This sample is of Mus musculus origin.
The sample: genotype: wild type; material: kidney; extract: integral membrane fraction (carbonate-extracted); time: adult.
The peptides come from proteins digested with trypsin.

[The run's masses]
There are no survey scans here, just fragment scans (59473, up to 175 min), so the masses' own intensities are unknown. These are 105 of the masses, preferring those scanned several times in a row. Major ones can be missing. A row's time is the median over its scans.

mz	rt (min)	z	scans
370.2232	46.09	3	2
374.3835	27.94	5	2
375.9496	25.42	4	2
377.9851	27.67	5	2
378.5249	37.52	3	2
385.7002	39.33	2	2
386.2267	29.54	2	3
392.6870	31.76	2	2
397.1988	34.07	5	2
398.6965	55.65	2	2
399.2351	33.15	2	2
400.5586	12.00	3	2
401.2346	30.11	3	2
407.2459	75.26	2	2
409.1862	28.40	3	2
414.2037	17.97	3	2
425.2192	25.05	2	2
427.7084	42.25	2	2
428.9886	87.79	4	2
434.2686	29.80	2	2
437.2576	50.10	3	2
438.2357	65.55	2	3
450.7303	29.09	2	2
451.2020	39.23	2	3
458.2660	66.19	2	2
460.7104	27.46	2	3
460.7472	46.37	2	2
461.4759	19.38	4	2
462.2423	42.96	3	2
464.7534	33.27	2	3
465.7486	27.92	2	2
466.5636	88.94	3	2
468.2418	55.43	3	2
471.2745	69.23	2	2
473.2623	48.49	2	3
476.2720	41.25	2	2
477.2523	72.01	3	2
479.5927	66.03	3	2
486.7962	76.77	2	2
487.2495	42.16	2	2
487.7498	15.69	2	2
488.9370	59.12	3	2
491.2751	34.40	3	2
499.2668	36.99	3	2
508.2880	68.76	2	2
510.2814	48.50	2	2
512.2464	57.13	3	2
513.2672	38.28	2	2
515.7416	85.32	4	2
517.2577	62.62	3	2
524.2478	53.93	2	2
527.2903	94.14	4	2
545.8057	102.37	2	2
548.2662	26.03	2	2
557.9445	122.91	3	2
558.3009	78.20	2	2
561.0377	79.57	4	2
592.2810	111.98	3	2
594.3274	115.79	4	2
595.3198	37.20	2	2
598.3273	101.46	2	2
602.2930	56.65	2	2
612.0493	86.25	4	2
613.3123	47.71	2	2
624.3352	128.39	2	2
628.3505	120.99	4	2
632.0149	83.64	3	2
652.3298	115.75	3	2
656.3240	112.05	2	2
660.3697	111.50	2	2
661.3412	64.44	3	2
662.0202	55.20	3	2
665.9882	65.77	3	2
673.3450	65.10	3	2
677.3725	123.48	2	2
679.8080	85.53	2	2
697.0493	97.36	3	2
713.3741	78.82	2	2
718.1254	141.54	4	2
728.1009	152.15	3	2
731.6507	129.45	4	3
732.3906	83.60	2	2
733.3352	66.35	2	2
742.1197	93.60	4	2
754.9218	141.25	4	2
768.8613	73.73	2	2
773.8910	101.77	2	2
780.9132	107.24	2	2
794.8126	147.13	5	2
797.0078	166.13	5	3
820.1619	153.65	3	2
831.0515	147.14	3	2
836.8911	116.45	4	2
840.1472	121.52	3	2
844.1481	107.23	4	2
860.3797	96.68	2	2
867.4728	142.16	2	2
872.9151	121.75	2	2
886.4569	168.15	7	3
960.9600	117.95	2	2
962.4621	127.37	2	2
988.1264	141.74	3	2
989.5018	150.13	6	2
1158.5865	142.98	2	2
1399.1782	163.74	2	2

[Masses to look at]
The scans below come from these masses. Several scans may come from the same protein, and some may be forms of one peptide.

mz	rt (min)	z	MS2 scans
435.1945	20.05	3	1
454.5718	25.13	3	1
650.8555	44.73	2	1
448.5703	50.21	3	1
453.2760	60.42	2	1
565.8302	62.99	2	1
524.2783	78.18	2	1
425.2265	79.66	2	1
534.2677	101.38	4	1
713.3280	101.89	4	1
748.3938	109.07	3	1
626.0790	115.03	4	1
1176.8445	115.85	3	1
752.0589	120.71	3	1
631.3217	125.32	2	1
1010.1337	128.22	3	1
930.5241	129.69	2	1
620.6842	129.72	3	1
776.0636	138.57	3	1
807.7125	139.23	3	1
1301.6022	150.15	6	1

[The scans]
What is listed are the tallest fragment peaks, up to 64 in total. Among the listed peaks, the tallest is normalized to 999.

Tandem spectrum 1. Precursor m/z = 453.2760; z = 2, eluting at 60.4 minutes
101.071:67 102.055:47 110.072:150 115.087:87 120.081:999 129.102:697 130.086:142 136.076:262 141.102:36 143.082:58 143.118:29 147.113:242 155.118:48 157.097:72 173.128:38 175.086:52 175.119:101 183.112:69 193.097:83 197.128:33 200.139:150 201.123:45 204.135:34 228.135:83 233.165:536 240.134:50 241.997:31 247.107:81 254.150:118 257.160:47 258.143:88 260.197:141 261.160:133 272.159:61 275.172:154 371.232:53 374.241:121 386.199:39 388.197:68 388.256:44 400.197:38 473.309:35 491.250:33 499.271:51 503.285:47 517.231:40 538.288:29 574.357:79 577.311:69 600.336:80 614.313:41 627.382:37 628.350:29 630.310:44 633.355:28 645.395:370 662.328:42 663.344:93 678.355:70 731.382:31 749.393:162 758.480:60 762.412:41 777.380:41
Annotated peaks: 120.08 [F immonium], 129.10 [y1-H2O], 233.17 [a2], 645.40 [y6], 147.11 [y1], 275.17 [y2], 200.14 [VQ-CO internal], 130.09 [y1-NH3], 261.16 [b2], 374.24 [y3], 254.15 [ATV-H2O internal], 258.14 [y2-NH3], 228.14 [VQ internal], 574.36 [y5], 183.11 [TV-H2O internal], 101.07 [Q immonium], 272.16 [ATV internal], 758.48 [y7], 371.23 [y7-NH3^2], 257.16 [y2-H2O], 201.12 [TV internal], 173.13 [TV-CO internal], 627.38 [y6-H2O], 473.31 [y4]
ID: FLATVVQK (very strong, 99%)

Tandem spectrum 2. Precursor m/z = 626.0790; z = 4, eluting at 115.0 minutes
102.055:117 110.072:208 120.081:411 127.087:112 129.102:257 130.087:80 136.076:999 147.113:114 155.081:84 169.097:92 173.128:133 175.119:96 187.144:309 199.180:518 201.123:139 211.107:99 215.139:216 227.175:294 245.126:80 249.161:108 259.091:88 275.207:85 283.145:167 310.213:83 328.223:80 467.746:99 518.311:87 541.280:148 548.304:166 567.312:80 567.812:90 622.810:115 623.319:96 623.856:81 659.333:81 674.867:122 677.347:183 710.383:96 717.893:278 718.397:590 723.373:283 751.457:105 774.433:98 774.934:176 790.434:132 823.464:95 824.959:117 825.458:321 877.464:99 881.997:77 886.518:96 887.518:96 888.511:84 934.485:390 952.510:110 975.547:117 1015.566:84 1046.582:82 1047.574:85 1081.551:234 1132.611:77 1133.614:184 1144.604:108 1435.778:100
Annotated peaks: 136.08 [Y immonium], 120.08 [F immonium], 934.49 [y9], 129.10 [y1-H2O], 1081.55 [y10], 110.07 [H immonium], 677.35 [y6], 548.30 [y5], 541.28 [y10^2], 790.43 [y7], 102.06 [E immonium], 622.81 [y11^2], 147.11 [y1], 127.09 [a2], 1144.60 [b11], 467.75 [y9^2], 877.46 [y8], 887.52 [b9 iso1], 886.52 [b9], 518.31 [b5], 275.21 [y2], 1015.57 [b10], 155.08 [b2], 659.33 [y6-H2O], 130.09 [y1-NH3]
ID: GPLLHISPAEELYFGSIESGEKK (very strong, 99%)

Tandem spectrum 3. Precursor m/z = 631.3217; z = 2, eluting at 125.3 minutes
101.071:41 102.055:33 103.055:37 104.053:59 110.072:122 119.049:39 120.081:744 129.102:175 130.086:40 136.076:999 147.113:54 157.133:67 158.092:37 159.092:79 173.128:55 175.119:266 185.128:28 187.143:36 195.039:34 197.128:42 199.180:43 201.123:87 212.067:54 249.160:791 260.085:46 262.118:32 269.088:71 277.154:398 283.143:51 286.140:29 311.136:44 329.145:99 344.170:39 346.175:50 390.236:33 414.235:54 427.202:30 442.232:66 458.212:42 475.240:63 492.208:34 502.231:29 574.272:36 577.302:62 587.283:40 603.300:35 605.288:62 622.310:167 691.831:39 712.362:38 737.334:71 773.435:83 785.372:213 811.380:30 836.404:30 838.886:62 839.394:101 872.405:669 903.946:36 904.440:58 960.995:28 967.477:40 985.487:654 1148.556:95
Annotated peaks: 136.08 [Y immonium], 249.16 [a2], 120.08 [F immonium], 872.41 [y6], 985.49 [y7], 277.15 [b2], 175.12 [y1], 785.37 [y5], 622.31 [y4], 1148.56 [y8], 201.12 [LS internal], 159.09 [W immonium], 475.24 [y3], 605.29 [y4-NH3], 173.13 [LS-CO internal], 283.14 [YF-CO internal], 311.14 [YF internal], 458.21 [y3-NH3], 967.48 [y7-H2O], 344.17 [y2-NH3], 158.09 [y1-NH3], 390.24 [b3], 262.12 [FN internal]
ID: LYLSYFNWR (very strong, 99%)

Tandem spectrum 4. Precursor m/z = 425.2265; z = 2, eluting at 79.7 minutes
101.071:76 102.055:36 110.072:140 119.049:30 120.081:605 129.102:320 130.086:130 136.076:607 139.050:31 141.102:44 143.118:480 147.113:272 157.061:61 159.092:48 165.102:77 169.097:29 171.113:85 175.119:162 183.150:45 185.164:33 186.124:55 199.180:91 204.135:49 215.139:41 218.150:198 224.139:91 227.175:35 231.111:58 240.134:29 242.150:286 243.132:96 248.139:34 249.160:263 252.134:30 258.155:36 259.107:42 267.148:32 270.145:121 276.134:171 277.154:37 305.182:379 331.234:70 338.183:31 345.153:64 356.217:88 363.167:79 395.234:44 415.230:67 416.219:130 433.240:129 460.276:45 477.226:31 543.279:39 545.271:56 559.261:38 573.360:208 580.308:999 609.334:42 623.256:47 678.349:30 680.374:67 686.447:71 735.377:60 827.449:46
Annotated peaks: 580.31 [y5], 120.08 [F immonium], 143.12 [GI-CO internal], 305.18 [y3], 129.10 [y1-H2O], 242.15 [a3], 147.11 [y1], 218.15 [y2], 276.13 [FQ internal], 130.09 [y1-NH3], 416.22 [precursor-H2O^2], 433.24 [y4], 270.15 [b3], 171.11 [GI internal], 363.17 [FQS internal], 101.07 [Q immonium], 415.23 [y4-H2O], 345.15 [FQS-H2O internal], 157.06 [b2], 545.27 [b5], 248.14 [FQ-CO internal], 139.05 [b2-H2O], 252.13 [b3-H2O]
ID: [Formyl]-AGIFQSAK (strong, 85%)

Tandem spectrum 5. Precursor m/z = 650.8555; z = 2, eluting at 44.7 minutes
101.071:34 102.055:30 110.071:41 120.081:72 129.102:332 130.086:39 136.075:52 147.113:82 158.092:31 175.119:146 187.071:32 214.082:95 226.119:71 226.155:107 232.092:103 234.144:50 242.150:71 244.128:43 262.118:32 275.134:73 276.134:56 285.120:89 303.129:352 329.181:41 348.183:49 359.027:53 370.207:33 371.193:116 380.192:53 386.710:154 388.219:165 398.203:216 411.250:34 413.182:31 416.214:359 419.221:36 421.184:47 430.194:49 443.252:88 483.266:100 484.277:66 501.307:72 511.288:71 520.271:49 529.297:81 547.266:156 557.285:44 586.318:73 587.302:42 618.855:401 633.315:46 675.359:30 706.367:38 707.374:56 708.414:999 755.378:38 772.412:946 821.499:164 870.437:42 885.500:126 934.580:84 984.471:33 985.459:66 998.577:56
Annotated peaks: 708.41 [y6-CH4SO], 772.41 [y6], 618.86 [precursor-CH4SO^2], 416.21 [b5], 303.13 [b4], 398.20 [b5-H2O], 388.22 [a5], 821.50 [y7-CH4SO], 547.27 [y4], 386.71 [y6^2], 175.12 [y1], 885.50 [y7], 226.16 [PK internal], 232.09 [b3], 483.27 [y4-CH4SO], 214.08 [b3-H2O], 285.12 [b4-H2O], 443.25 [y7^2], 934.58 [y8-CH4SO], 529.30 [b6], 275.13 [a4], 511.29 [b6-H2O], 242.15 [GAL internal], 226.12 [PQ internal], 998.58 [y8], 329.18 [SGAL internal], 411.25 [y7-CH4SO^2], 101.07 [Q immonium], 158.09 [y1-NH3], 675.36 [y5]
ID: SSGALLPKPQM[Oxidation]R (very strong, 99%)

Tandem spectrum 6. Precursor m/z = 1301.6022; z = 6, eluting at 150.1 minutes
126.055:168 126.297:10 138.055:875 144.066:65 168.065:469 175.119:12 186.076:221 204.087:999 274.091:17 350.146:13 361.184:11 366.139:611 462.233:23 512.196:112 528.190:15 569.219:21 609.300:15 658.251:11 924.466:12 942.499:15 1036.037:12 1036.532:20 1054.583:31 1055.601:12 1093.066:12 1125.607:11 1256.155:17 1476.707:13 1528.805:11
Annotated peaks: none
ID: unknown

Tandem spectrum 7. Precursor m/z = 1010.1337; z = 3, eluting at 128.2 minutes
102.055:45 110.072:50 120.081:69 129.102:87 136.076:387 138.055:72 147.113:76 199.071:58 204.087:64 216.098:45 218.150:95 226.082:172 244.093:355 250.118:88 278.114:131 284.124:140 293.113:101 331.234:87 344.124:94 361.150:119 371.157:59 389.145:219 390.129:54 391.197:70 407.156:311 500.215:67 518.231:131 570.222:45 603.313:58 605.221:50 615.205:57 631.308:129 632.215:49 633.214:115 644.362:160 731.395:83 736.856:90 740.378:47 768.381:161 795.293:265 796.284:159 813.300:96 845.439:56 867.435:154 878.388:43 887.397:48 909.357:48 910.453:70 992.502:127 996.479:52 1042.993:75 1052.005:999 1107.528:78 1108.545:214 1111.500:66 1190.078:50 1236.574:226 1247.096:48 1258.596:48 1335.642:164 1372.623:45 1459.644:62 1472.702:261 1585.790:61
Annotated peaks: 1052.01 [y19^2], 136.08 [Y immonium], 244.09 [b2], 407.16 [b3], 795.29 [b6-H2O], 1472.70 [y13], 1236.57 [y11], 389.15 [b3-H2O], 1108.55 [y20^2], 226.08 [b2-H2O], 1335.64 [y12], 644.36 [y6], 796.28 [b6-NH3], 284.12 [PAD internal], 278.11 [NY internal], 631.31 [PADSFI internal], 992.50 [y9], 633.21 [b5-NH3], 293.11 [YE internal], 813.30 [b6], 218.15 [y2], 736.86 [y13^2], 250.12 [NY-CO internal], 129.10 [y1-H2O], 331.23 [y3], 731.40 [y7], 1107.53 [y10], 147.11 [y1], 1042.99 [y19-H2O^2], 391.20 [NYI internal], 910.45 [y16^2], 120.08 [F immonium], 1585.79 [y14], 371.16 [PADS internal], 845.44 [y8], 390.13 [b3-NH3], 1190.08 [y21^2], 110.07 [H immonium], 1247.10 [y22^2], 909.36 [b7-NH3], 102.06 [a1], 216.10 [a2], 570.22 [YENY internal]
ID: ENYENYIPADSFIHVEDFNSPSELAK (very strong, 99%)

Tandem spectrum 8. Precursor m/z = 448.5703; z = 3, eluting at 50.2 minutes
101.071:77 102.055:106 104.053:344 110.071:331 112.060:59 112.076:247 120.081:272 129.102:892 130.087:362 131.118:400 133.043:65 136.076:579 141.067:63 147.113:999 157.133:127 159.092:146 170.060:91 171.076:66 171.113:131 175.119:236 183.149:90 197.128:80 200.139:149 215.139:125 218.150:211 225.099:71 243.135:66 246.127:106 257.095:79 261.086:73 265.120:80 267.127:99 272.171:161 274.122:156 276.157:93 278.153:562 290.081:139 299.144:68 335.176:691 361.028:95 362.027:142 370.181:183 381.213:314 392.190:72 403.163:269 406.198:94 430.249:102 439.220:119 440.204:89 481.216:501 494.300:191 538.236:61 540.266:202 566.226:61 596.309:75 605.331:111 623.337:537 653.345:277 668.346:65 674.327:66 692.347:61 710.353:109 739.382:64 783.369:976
Annotated peaks: 147.11 [y1], 129.10 [y1-H2O], 136.08 [Y immonium], 481.22 [b4], 130.09 [y1-NH3], 110.07 [H immonium], 653.35 [y5], 540.27 [y4], 439.22 [y3], 102.06 [E immonium], 276.16 [y2], 101.07 [Q immonium], 225.10 [b2], 674.33 [b6-NH3]
ID: HSQQPLITYEK (very strong, 99%)
Likely also present: LC[Carbamidomethyl]ELYAK, charge 2, m/z 448.73; its peaks: 218.15 [y2], 274.12 [b2], 381.21 [y3], 403.16 [b3], 494.30 [y4], 623.34 [y5], 783.37 [y6]

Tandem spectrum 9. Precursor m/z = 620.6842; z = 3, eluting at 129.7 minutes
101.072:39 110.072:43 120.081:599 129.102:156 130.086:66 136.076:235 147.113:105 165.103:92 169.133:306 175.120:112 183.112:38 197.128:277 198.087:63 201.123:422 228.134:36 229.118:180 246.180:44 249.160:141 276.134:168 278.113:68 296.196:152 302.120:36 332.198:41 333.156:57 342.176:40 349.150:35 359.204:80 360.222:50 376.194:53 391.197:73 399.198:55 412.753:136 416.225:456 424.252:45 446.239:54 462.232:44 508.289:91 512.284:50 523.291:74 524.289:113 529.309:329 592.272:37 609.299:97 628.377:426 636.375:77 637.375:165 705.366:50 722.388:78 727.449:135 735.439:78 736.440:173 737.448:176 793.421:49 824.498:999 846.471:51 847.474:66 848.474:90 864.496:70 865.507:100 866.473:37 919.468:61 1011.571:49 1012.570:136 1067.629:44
Annotated peaks: 824.50 [y8], 120.08 [F immonium], 416.23 [y4], 628.38 [y6], 529.31 [y5], 169.13 [VP-CO internal], 197.13 [VP internal], 136.08 [Y immonium], 296.20 [VPV internal], 249.16 [a2], 412.75 [y8^2], 727.45 [y7], 175.12 [y1], 609.30 [b5], 359.20 [y3], 722.39 [b6], 391.20 [b3], 278.11 [YN internal], 919.47 [b9-H2O], 333.16 [NAF internal], 399.20 [y4-NH3], 446.24 [NAFL internal], 705.37 [b6-NH3], 512.28 [y5-NH3], 793.42 [b7], 462.23 [b4], 1067.63 [y11], 332.20 [AFL internal], 342.18 [y3-NH3], 592.27 [b5-NH3], 349.15 [YNA internal]
ID: LYNAFLAGSVPVVLGPSR (very strong, 99%)
Likely also present: DLFQVIYNVK, charge 2, m/z 619.84; its peaks: 147.11 [y1], 229.12 [b2], 246.18 [y2], 360.22 [y3], 523.29 [y4], 636.38 [y5], 735.44 [y6]

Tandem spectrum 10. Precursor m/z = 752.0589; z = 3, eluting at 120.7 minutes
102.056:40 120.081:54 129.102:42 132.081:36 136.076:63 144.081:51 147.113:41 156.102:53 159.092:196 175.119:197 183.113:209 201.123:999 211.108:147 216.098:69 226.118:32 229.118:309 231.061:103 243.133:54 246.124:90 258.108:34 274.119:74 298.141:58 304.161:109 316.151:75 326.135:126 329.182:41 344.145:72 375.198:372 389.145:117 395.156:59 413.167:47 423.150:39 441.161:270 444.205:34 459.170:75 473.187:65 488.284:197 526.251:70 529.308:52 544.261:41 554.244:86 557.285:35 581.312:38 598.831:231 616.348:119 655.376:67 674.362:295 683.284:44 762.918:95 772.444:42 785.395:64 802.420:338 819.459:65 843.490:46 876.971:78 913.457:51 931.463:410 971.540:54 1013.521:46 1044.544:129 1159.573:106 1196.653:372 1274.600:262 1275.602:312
Annotated peaks: 201.12 [a2], 1196.65 [y10], 229.12 [b2], 598.83 [y10^2], 159.09 [W immonium], 211.11 [b2-H2O], 616.35 [y5], 389.15 [SWD internal], 762.92 [y13^2], 876.97 [y15^2], 316.15 [b3], 655.38 [y11^2], 819.46 [y14^2], 298.14 [b3-H2O], 120.08 [F immonium], 971.54 [y8], 843.49 [y7], 1013.52 [y17^2], 772.44 [y6], 129.10 [y1-H2O], 147.11 [y1], 329.18 [LTN internal], 581.31 [PQQAR internal]
ID: DISWDLTNLPQQARPPFQK (very strong, 99%)
Likely also present: EVDDLEQWIAER, charge 2, m/z 751.86; its peaks: 175.12 [y1], 304.16 [y2], 344.15 [b3], 375.20 [y3], 459.17 [b4], 488.28 [y4], 674.36 [y5], 802.42 [y6], 931.46 [y7], 1044.54 [y8], 1159.57 [y9], 1274.60 [y10]

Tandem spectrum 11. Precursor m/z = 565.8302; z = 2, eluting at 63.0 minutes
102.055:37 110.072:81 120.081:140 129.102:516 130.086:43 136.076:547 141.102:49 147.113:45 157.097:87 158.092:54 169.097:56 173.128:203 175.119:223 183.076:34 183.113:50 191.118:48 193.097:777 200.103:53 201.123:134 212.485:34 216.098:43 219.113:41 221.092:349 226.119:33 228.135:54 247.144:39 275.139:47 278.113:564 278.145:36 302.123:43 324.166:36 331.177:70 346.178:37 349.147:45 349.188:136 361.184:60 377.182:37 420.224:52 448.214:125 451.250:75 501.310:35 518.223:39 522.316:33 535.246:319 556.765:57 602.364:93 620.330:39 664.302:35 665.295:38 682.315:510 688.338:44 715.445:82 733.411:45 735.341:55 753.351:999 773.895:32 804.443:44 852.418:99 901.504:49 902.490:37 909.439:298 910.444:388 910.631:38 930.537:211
Annotated peaks: 175.12 [y1], 930.54 [y8], 173.13 [a2], 201.12 [b2], 602.36 [y5], 715.45 [y6], 158.09 [y1-NH3], 183.11 [b2-H2O], 501.31 [y4]
ID: TVSQLTVQVR (strong, 90%)

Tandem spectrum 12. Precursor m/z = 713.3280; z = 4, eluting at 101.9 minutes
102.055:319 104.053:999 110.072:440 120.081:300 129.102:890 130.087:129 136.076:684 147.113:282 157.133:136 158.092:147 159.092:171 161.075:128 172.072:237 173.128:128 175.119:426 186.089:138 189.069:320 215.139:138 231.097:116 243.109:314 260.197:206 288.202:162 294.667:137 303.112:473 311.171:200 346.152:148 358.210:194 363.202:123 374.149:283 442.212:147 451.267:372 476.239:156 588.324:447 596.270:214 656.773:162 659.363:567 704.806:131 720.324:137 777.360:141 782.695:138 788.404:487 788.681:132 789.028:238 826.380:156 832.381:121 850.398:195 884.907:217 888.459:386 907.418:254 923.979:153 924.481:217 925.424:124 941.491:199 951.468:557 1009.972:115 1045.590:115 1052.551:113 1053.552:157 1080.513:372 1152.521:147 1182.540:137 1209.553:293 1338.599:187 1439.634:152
Annotated peaks: 104.05 [M immonium], 136.08 [Y immonium], 659.36 [y5], 951.47 [y7], 788.40 [y6], 303.11 [b3], 588.32 [y4], 110.07 [H immonium], 175.12 [y1], 451.27 [y3], 1080.51 [y8], 189.07 [b2], 102.06 [E immonium], 243.11 [GNA internal], 1209.55 [y9], 374.15 [b4], 172.07 [GN internal], 884.91 [y14^2], 596.27 [y9-H2O^2], 1338.60 [y10], 288.20 [y2], 476.24 [y7^2], 826.38 [y20^3], 1439.63 [y11], 346.15 [a4], 158.09 [y1-NH3], 186.09 [NA internal], 215.14 [LT internal], 720.32 [y11^2], 294.67 [y4^2], 1182.54 [y19^2], 788.68 [y19^3], 161.08 [a2], 832.38 [y13-H2O^2], 231.10 [TE internal], 1009.97 [y16^2]
ID: MGNAIESEHLSELTEEEYEAHYIR (very strong, 99%)

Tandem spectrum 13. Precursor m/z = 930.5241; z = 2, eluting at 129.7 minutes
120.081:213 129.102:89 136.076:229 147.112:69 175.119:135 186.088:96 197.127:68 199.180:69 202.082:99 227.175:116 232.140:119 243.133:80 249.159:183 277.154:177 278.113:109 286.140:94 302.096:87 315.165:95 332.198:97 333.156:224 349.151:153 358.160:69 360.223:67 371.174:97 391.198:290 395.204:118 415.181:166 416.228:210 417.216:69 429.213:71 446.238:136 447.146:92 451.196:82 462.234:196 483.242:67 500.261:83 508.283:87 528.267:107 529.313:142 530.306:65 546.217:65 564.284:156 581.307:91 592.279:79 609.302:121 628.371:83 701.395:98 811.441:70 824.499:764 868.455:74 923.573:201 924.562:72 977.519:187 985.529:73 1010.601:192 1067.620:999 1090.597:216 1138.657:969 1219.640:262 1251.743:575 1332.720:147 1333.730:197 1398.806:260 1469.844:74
Same neutral mass as scan 9, at another charge and at about the same time. Recurring here: that scan's b4, b5, y1, y4, y5, y6, y8 and y11.
Annotated peaks: 1067.62 [y11], 1138.66 [y12], 824.50 [y8], 1251.74 [y13], 391.20 [b3], 1398.81 [y14], 136.08 [Y immonium], 333.16 [NAF internal], 120.08 [F immonium], 416.23 [y4], 923.57 [y9], 462.23 [b4], 1010.60 [y10], 249.16 [a2], 277.15 [b2], 349.15 [YNA internal], 529.31 [y5], 446.24 [NAFL internal], 175.12 [y1], 609.30 [b5], 278.11 [YN internal], 332.20 [AFL internal], 186.09 [NA internal], 315.17 [AGSV internal], 581.31 [a5], 628.37 [y6], 592.28 [b5-NH3], 1469.84 [y15], 197.13 [VP internal]
ID: LYNAFLAGSVPVVLGPSR (very strong, 99%)

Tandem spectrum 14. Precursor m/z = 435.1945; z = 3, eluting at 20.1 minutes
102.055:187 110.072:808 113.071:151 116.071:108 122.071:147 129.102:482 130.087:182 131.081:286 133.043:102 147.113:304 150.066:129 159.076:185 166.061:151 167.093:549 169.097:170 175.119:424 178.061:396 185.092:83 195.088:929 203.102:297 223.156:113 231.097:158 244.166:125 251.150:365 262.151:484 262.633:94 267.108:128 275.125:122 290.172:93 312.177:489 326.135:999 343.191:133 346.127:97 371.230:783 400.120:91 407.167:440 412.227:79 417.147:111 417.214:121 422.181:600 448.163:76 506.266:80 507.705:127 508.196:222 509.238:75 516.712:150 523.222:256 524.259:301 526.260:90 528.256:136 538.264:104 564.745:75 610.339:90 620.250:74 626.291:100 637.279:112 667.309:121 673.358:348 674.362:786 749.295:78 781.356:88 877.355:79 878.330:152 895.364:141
Annotated peaks: 110.07 [H immonium], 422.18 [y3], 262.15 [y2], 175.12 [y1], 131.08 [a2], 523.22 [y4], 508.20 [y8-NH3^2], 102.06 [E immonium], 159.08 [b2], 878.33 [y7-NH3], 516.71 [y8^2], 895.36 [y7], 507.71 [y8-H2O^2], 244.17 [a3], 667.31 [b6], 637.28 [y5], 538.26 [b5], 133.04 [C(cam) immonium], 781.36 [b7], 877.36 [y7-H2O], 749.30 [y6-NH3], 564.75 [y9-NH3^2], 509.24 [LHEE internal], 620.25 [y5-NH3]
ID: GTLHEENTC[Carbamidomethyl]SR (very strong, 99%)

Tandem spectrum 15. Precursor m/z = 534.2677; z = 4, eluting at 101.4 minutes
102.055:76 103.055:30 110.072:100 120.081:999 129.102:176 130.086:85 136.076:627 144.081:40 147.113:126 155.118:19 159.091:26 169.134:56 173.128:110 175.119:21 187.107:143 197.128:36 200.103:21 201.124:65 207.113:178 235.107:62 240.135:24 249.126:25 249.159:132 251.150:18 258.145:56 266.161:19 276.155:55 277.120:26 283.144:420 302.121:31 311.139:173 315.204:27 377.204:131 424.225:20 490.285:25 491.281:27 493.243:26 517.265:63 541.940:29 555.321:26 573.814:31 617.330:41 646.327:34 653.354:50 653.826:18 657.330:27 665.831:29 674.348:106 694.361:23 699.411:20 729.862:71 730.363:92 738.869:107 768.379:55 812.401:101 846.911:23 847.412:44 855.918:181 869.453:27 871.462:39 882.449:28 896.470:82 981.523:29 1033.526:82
Annotated peaks: 120.08 [F immonium], 136.08 [Y immonium], 283.14 [a2], 855.92 [y14^2], 207.11 [SF-CO internal], 129.10 [y1-H2O], 311.14 [b2], 377.20 [y3], 147.11 [y1], 173.13 [LS-CO internal], 738.87 [y12^2], 674.35 [y11^2], 812.40 [y13^2], 110.07 [H immonium], 730.36 [y12-NH3^2], 130.09 [y1-NH3], 1033.53 [y8], 896.47 [y7], 102.06 [E immonium], 729.86 [y12-H2O^2], 201.12 [LS internal], 517.27 [y8^2], 235.11 [SF internal], 258.15 [y2-H2O], 276.16 [y2], 768.38 [y6], 653.35 [y5], 847.41 [y14-NH3^2], 617.33 [y10^2], 573.81 [y9^2], 665.83 [y11-NH3^2], 541.94 [y13^3], 493.24 [b4-H2O], 277.12 [FE internal], 490.29 [y4], 249.13 [FE-CO internal], 846.91 [y14-H2O^2], 424.23 [b3], 266.16 [HK internal], 251.15 [IH internal]
ID: FYLSFENSIHKDYITEK (very strong, 99%)

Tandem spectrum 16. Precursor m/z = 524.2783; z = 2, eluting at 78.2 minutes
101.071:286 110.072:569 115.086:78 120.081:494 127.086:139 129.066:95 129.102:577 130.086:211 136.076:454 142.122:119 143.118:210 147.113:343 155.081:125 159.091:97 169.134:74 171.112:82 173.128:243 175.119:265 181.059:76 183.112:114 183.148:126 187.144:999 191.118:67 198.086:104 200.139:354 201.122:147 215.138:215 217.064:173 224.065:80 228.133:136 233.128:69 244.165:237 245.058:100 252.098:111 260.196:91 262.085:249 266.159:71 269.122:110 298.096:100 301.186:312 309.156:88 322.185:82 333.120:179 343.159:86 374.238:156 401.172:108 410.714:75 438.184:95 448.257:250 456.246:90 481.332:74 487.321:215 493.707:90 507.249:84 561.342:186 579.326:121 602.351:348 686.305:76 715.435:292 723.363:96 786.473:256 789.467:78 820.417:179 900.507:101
Annotated peaks: 129.10 [y1-H2O], 602.35 [y5], 147.11 [y1], 715.44 [y6], 786.47 [y7], 262.09 [b2], 244.17 [y4^2], 487.32 [y4], 130.09 [y1-NH3], 333.12 [b3], 374.24 [y3], 269.12 [b3-CH4SO], 198.09 [b2-CH4SO], 900.51 [y8], 245.06 [b2-NH3], 260.20 [y2], 456.25 [LDLN internal], 343.16 [DLN internal]
ID: M[Oxidation]NALDLNLK (very strong, 99%)

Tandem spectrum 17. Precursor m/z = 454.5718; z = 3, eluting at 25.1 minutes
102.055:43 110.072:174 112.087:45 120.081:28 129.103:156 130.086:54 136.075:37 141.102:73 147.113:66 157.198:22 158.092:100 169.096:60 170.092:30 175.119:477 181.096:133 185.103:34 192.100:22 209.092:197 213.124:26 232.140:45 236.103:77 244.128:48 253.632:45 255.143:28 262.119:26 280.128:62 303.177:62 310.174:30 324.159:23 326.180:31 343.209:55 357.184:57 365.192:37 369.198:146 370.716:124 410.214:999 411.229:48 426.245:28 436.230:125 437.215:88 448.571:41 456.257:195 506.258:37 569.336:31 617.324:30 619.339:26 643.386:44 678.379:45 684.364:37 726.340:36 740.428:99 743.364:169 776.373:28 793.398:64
Annotated peaks: 175.12 [y1], 110.07 [H immonium], 743.36 [b6], 369.20 [y3], 158.09 [y1-NH3], 112.09 [R-NH3 immonium], 232.14 [y2], 253.63 [y4^2], 102.06 [E immonium], 448.57 [precursor-H2O^3], 506.26 [y4], 726.34 [b6-NH3], 185.10 [y3^2], 310.17 [y5^2], 619.34 [y5]
ID: RLTQEDLHHGR (very strong, 98%)

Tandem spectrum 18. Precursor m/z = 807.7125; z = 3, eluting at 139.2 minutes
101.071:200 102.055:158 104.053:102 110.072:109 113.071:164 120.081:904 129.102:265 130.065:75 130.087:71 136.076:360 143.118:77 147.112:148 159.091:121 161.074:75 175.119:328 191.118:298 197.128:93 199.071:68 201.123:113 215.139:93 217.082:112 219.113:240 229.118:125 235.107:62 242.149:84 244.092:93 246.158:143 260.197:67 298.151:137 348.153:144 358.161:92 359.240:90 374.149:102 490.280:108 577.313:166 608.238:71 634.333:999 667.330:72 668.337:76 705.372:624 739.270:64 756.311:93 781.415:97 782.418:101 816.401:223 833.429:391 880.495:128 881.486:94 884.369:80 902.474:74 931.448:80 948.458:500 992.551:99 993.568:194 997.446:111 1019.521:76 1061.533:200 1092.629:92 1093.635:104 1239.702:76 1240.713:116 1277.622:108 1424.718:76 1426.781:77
Annotated peaks: 634.33 [y6], 120.08 [F immonium], 705.37 [y7], 948.46 [y9], 833.43 [y8], 136.08 [Y immonium], 175.12 [y1], 191.12 [a2], 219.11 [b2], 816.40 [y8-NH3], 1061.53 [y10], 101.07 [Q immonium], 577.31 [y5], 102.06 [E immonium], 348.15 [b3], 246.16 [y2], 229.12 [LD internal], 201.12 [LD-CO internal], 217.08 [SE internal], 997.45 [b8], 1277.62 [y12], 490.28 [y4], 104.05 [M immonium], 374.15 [NMQ internal], 756.31 [b6], 244.09 [DQ internal], 358.16 [ELD internal], 359.24 [y3], 242.15 [QI internal], 931.45 [y9-NH3], 884.37 [b7], 608.24 [b5-NH3], 199.07 [SE-H2O internal], 739.27 [b6-NH3], 235.11 [FS internal]
ID: AFEYNMQIFSELDQAGSMLAR (very strong, 99%)

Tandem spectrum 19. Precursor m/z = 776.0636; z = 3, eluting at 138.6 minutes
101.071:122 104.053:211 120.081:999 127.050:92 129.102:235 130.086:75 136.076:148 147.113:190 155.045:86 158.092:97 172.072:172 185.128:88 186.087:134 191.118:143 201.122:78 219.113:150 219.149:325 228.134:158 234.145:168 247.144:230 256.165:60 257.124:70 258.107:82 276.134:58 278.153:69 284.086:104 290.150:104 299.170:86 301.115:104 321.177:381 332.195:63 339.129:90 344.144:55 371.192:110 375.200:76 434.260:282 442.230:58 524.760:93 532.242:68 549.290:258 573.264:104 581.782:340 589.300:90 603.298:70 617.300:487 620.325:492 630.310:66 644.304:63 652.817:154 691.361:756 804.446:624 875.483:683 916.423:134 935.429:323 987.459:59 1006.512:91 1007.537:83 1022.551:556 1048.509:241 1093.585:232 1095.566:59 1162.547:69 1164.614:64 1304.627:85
Annotated peaks: 120.08 [F immonium], 691.36 [y7], 875.48 [y9], 804.45 [y8], 1022.55 [y10], 620.33 [y6], 617.30 [b11^2], 321.18 [y3], 581.78 [b10^2], 219.15 [a2], 935.43 [b8], 434.26 [y4], 549.29 [y5], 1048.51 [b9], 129.10 [y1-H2O], 1093.59 [y11], 247.14 [b2], 104.05 [M immonium], 147.11 [y1], 234.15 [y2], 228.13 [LN internal], 652.82 [b12^2], 219.11 [AF internal], 191.12 [AF-CO internal], 186.09 [NA internal], 101.07 [Q immonium], 371.19 [LAAD internal], 573.26 [b10-NH3^2], 290.15 [AAF internal], 158.09 [NA-CO internal], 524.76 [b9^2], 185.13 [AL internal], 299.17 [LNA internal], 1304.63 [b12], 258.11 [AAD internal], 201.12 [IS internal], 375.20 [b3], 130.09 [y1-NH3], 603.30 [y6-NH3], 257.12 [NAA internal], 1162.55 [b10], 332.20 [FAL internal], 644.30 [b12-NH3^2], 256.17 [ALA internal], 276.13 [FQ internal]
ID: VFQDKDAMLNAAFALAADISSK (very strong, 99%)

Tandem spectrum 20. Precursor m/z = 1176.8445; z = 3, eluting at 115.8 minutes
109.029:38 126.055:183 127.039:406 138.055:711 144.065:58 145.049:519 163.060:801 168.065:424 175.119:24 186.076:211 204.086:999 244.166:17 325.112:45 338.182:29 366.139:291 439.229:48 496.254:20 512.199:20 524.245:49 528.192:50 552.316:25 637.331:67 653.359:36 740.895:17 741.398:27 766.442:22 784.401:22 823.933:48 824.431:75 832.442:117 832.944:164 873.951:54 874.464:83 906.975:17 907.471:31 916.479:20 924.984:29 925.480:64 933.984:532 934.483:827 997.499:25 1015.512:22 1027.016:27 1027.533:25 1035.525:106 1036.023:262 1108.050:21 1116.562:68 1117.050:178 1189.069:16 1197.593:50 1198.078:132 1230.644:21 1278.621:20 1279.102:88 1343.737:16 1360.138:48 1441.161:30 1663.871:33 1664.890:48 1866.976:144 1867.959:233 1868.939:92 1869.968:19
Annotated peaks: 204.09 [HexNAc], 934.48 [Y1^2 iso1], 138.06 [HexNAc fragment], 933.98 [Y1^2], 168.07 [HexNAc-2H2O], 366.14 [HexHexNAc], 186.08 [HexNAc-H2O], 832.94 [Y0^2 iso1], 1866.98 [Y1], 832.44 [Y0^2], 1035.53 [Y2^2], 637.33 [b6], 144.07 [HexNAc fragment], 528.19 [Hex2HexNAc], 524.25 [b5], 439.23 [y3], 653.36 [y5], 1663.87 [Y0], 338.18 [y2], 552.32 [y4], 175.12 [y1], 766.44 [y6], 784.40 [b7], 496.25 [a5]
ID: SGIEHLFNLTLTYR with an N-glycan of about 1865 Da, composition not settled (strong, 90%)

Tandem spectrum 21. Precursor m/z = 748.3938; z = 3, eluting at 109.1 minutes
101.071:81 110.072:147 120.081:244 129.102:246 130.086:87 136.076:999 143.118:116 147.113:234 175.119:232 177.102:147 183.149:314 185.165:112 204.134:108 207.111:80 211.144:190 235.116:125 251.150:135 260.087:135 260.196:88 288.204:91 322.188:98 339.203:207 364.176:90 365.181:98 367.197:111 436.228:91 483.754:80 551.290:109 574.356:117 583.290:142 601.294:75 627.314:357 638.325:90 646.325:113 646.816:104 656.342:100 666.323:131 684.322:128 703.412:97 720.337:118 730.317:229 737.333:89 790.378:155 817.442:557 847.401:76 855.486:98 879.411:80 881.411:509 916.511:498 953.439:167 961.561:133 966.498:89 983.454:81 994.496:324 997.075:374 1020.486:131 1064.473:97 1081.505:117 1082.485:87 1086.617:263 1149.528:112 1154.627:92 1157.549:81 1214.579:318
Annotated peaks: none
ID: no reliable match

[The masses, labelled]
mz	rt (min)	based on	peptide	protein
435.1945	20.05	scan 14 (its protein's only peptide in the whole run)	GTLHEENTC[Carbamidomethyl]SR	Itgb3 (rests on one peptide)
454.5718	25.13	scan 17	RLTQEDLHHGR	Slc9a8
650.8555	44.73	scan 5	SSGALLPKPQM[Oxidation]R	Cox6c
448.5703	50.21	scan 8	HSQQPLITYEK	FRRS1
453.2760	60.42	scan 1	FLATVVQK	FRRS1
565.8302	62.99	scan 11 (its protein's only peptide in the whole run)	TVSQLTVQVR	Slc16a14 (rests on one peptide)
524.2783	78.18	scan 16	M[Oxidation]NALDLNLK	Hmox2
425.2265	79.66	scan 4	[Formyl]-AGIFQSAK	Cox6c
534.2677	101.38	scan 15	FYLSFENSIHKDYITEK	Fut9
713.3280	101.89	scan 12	MGNAIESEHLSELTEEEYEAHYIR	Slc9a8
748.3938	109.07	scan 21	unassigned	-
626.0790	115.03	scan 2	GPLLHISPAEELYFGSIESGEKK	Mospd2
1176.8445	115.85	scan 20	SGIEHLFNLTLTYR, glycosylated (about 1865 Da of glycan, composition uncertain)	Fut9
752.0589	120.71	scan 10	DISWDLTNLPQQARPPFQK	Fut9
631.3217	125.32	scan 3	LYLSYFNWR	Fut9
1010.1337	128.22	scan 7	ENYENYIPADSFIHVEDFNSPSELAK	Fut9
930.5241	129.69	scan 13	LYNAFLAGSVPVVLGPSR	Fut9
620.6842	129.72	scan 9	LYNAFLAGSVPVVLGPSR	Fut9
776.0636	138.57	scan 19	VFQDKDAMLNAAFALAADISSK	Ech1
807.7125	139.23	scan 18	AFEYNMQIFSELDQAGSMLAR	Hmox2
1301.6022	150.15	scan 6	unassigned	-

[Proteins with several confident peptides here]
- Scans 1 and 8: 2 peptides of Ferric-chelate reductase 1 (FRRS1, Q8K385). These scans cover residues 142-149 and 341-351 of its 592 residues.
- Scans 3, 7, 9, 10, 13, 15 and 20: 6 peptides of 4-galactosyl-N-acetylglucosaminide 3-alpha-L-fucosyltransferase 9 (Fut9, O88819). These scans cover residues 112-130, 146-159, 240-300 and 311-319 of its 359 residues.
- Scans 4 and 5: 2 peptides of Cytochrome c oxidase subunit 6C (Cox6c, Q9CPQ1). These scans cover residues 2-13 and 69-76 of its 76 residues.
- Scans 12 and 17: 2 peptides of Sodium/hydrogen exchanger 8 (Slc9a8, Q8R4D1). These scans cover residues 492-515 and 537-547 of its 576 residues.
- Scans 16 and 18: 2 peptides of Heme oxygenase 2 (Hmox2, O70252). These scans cover residues 205-213 and 225-245 of its 315 residues.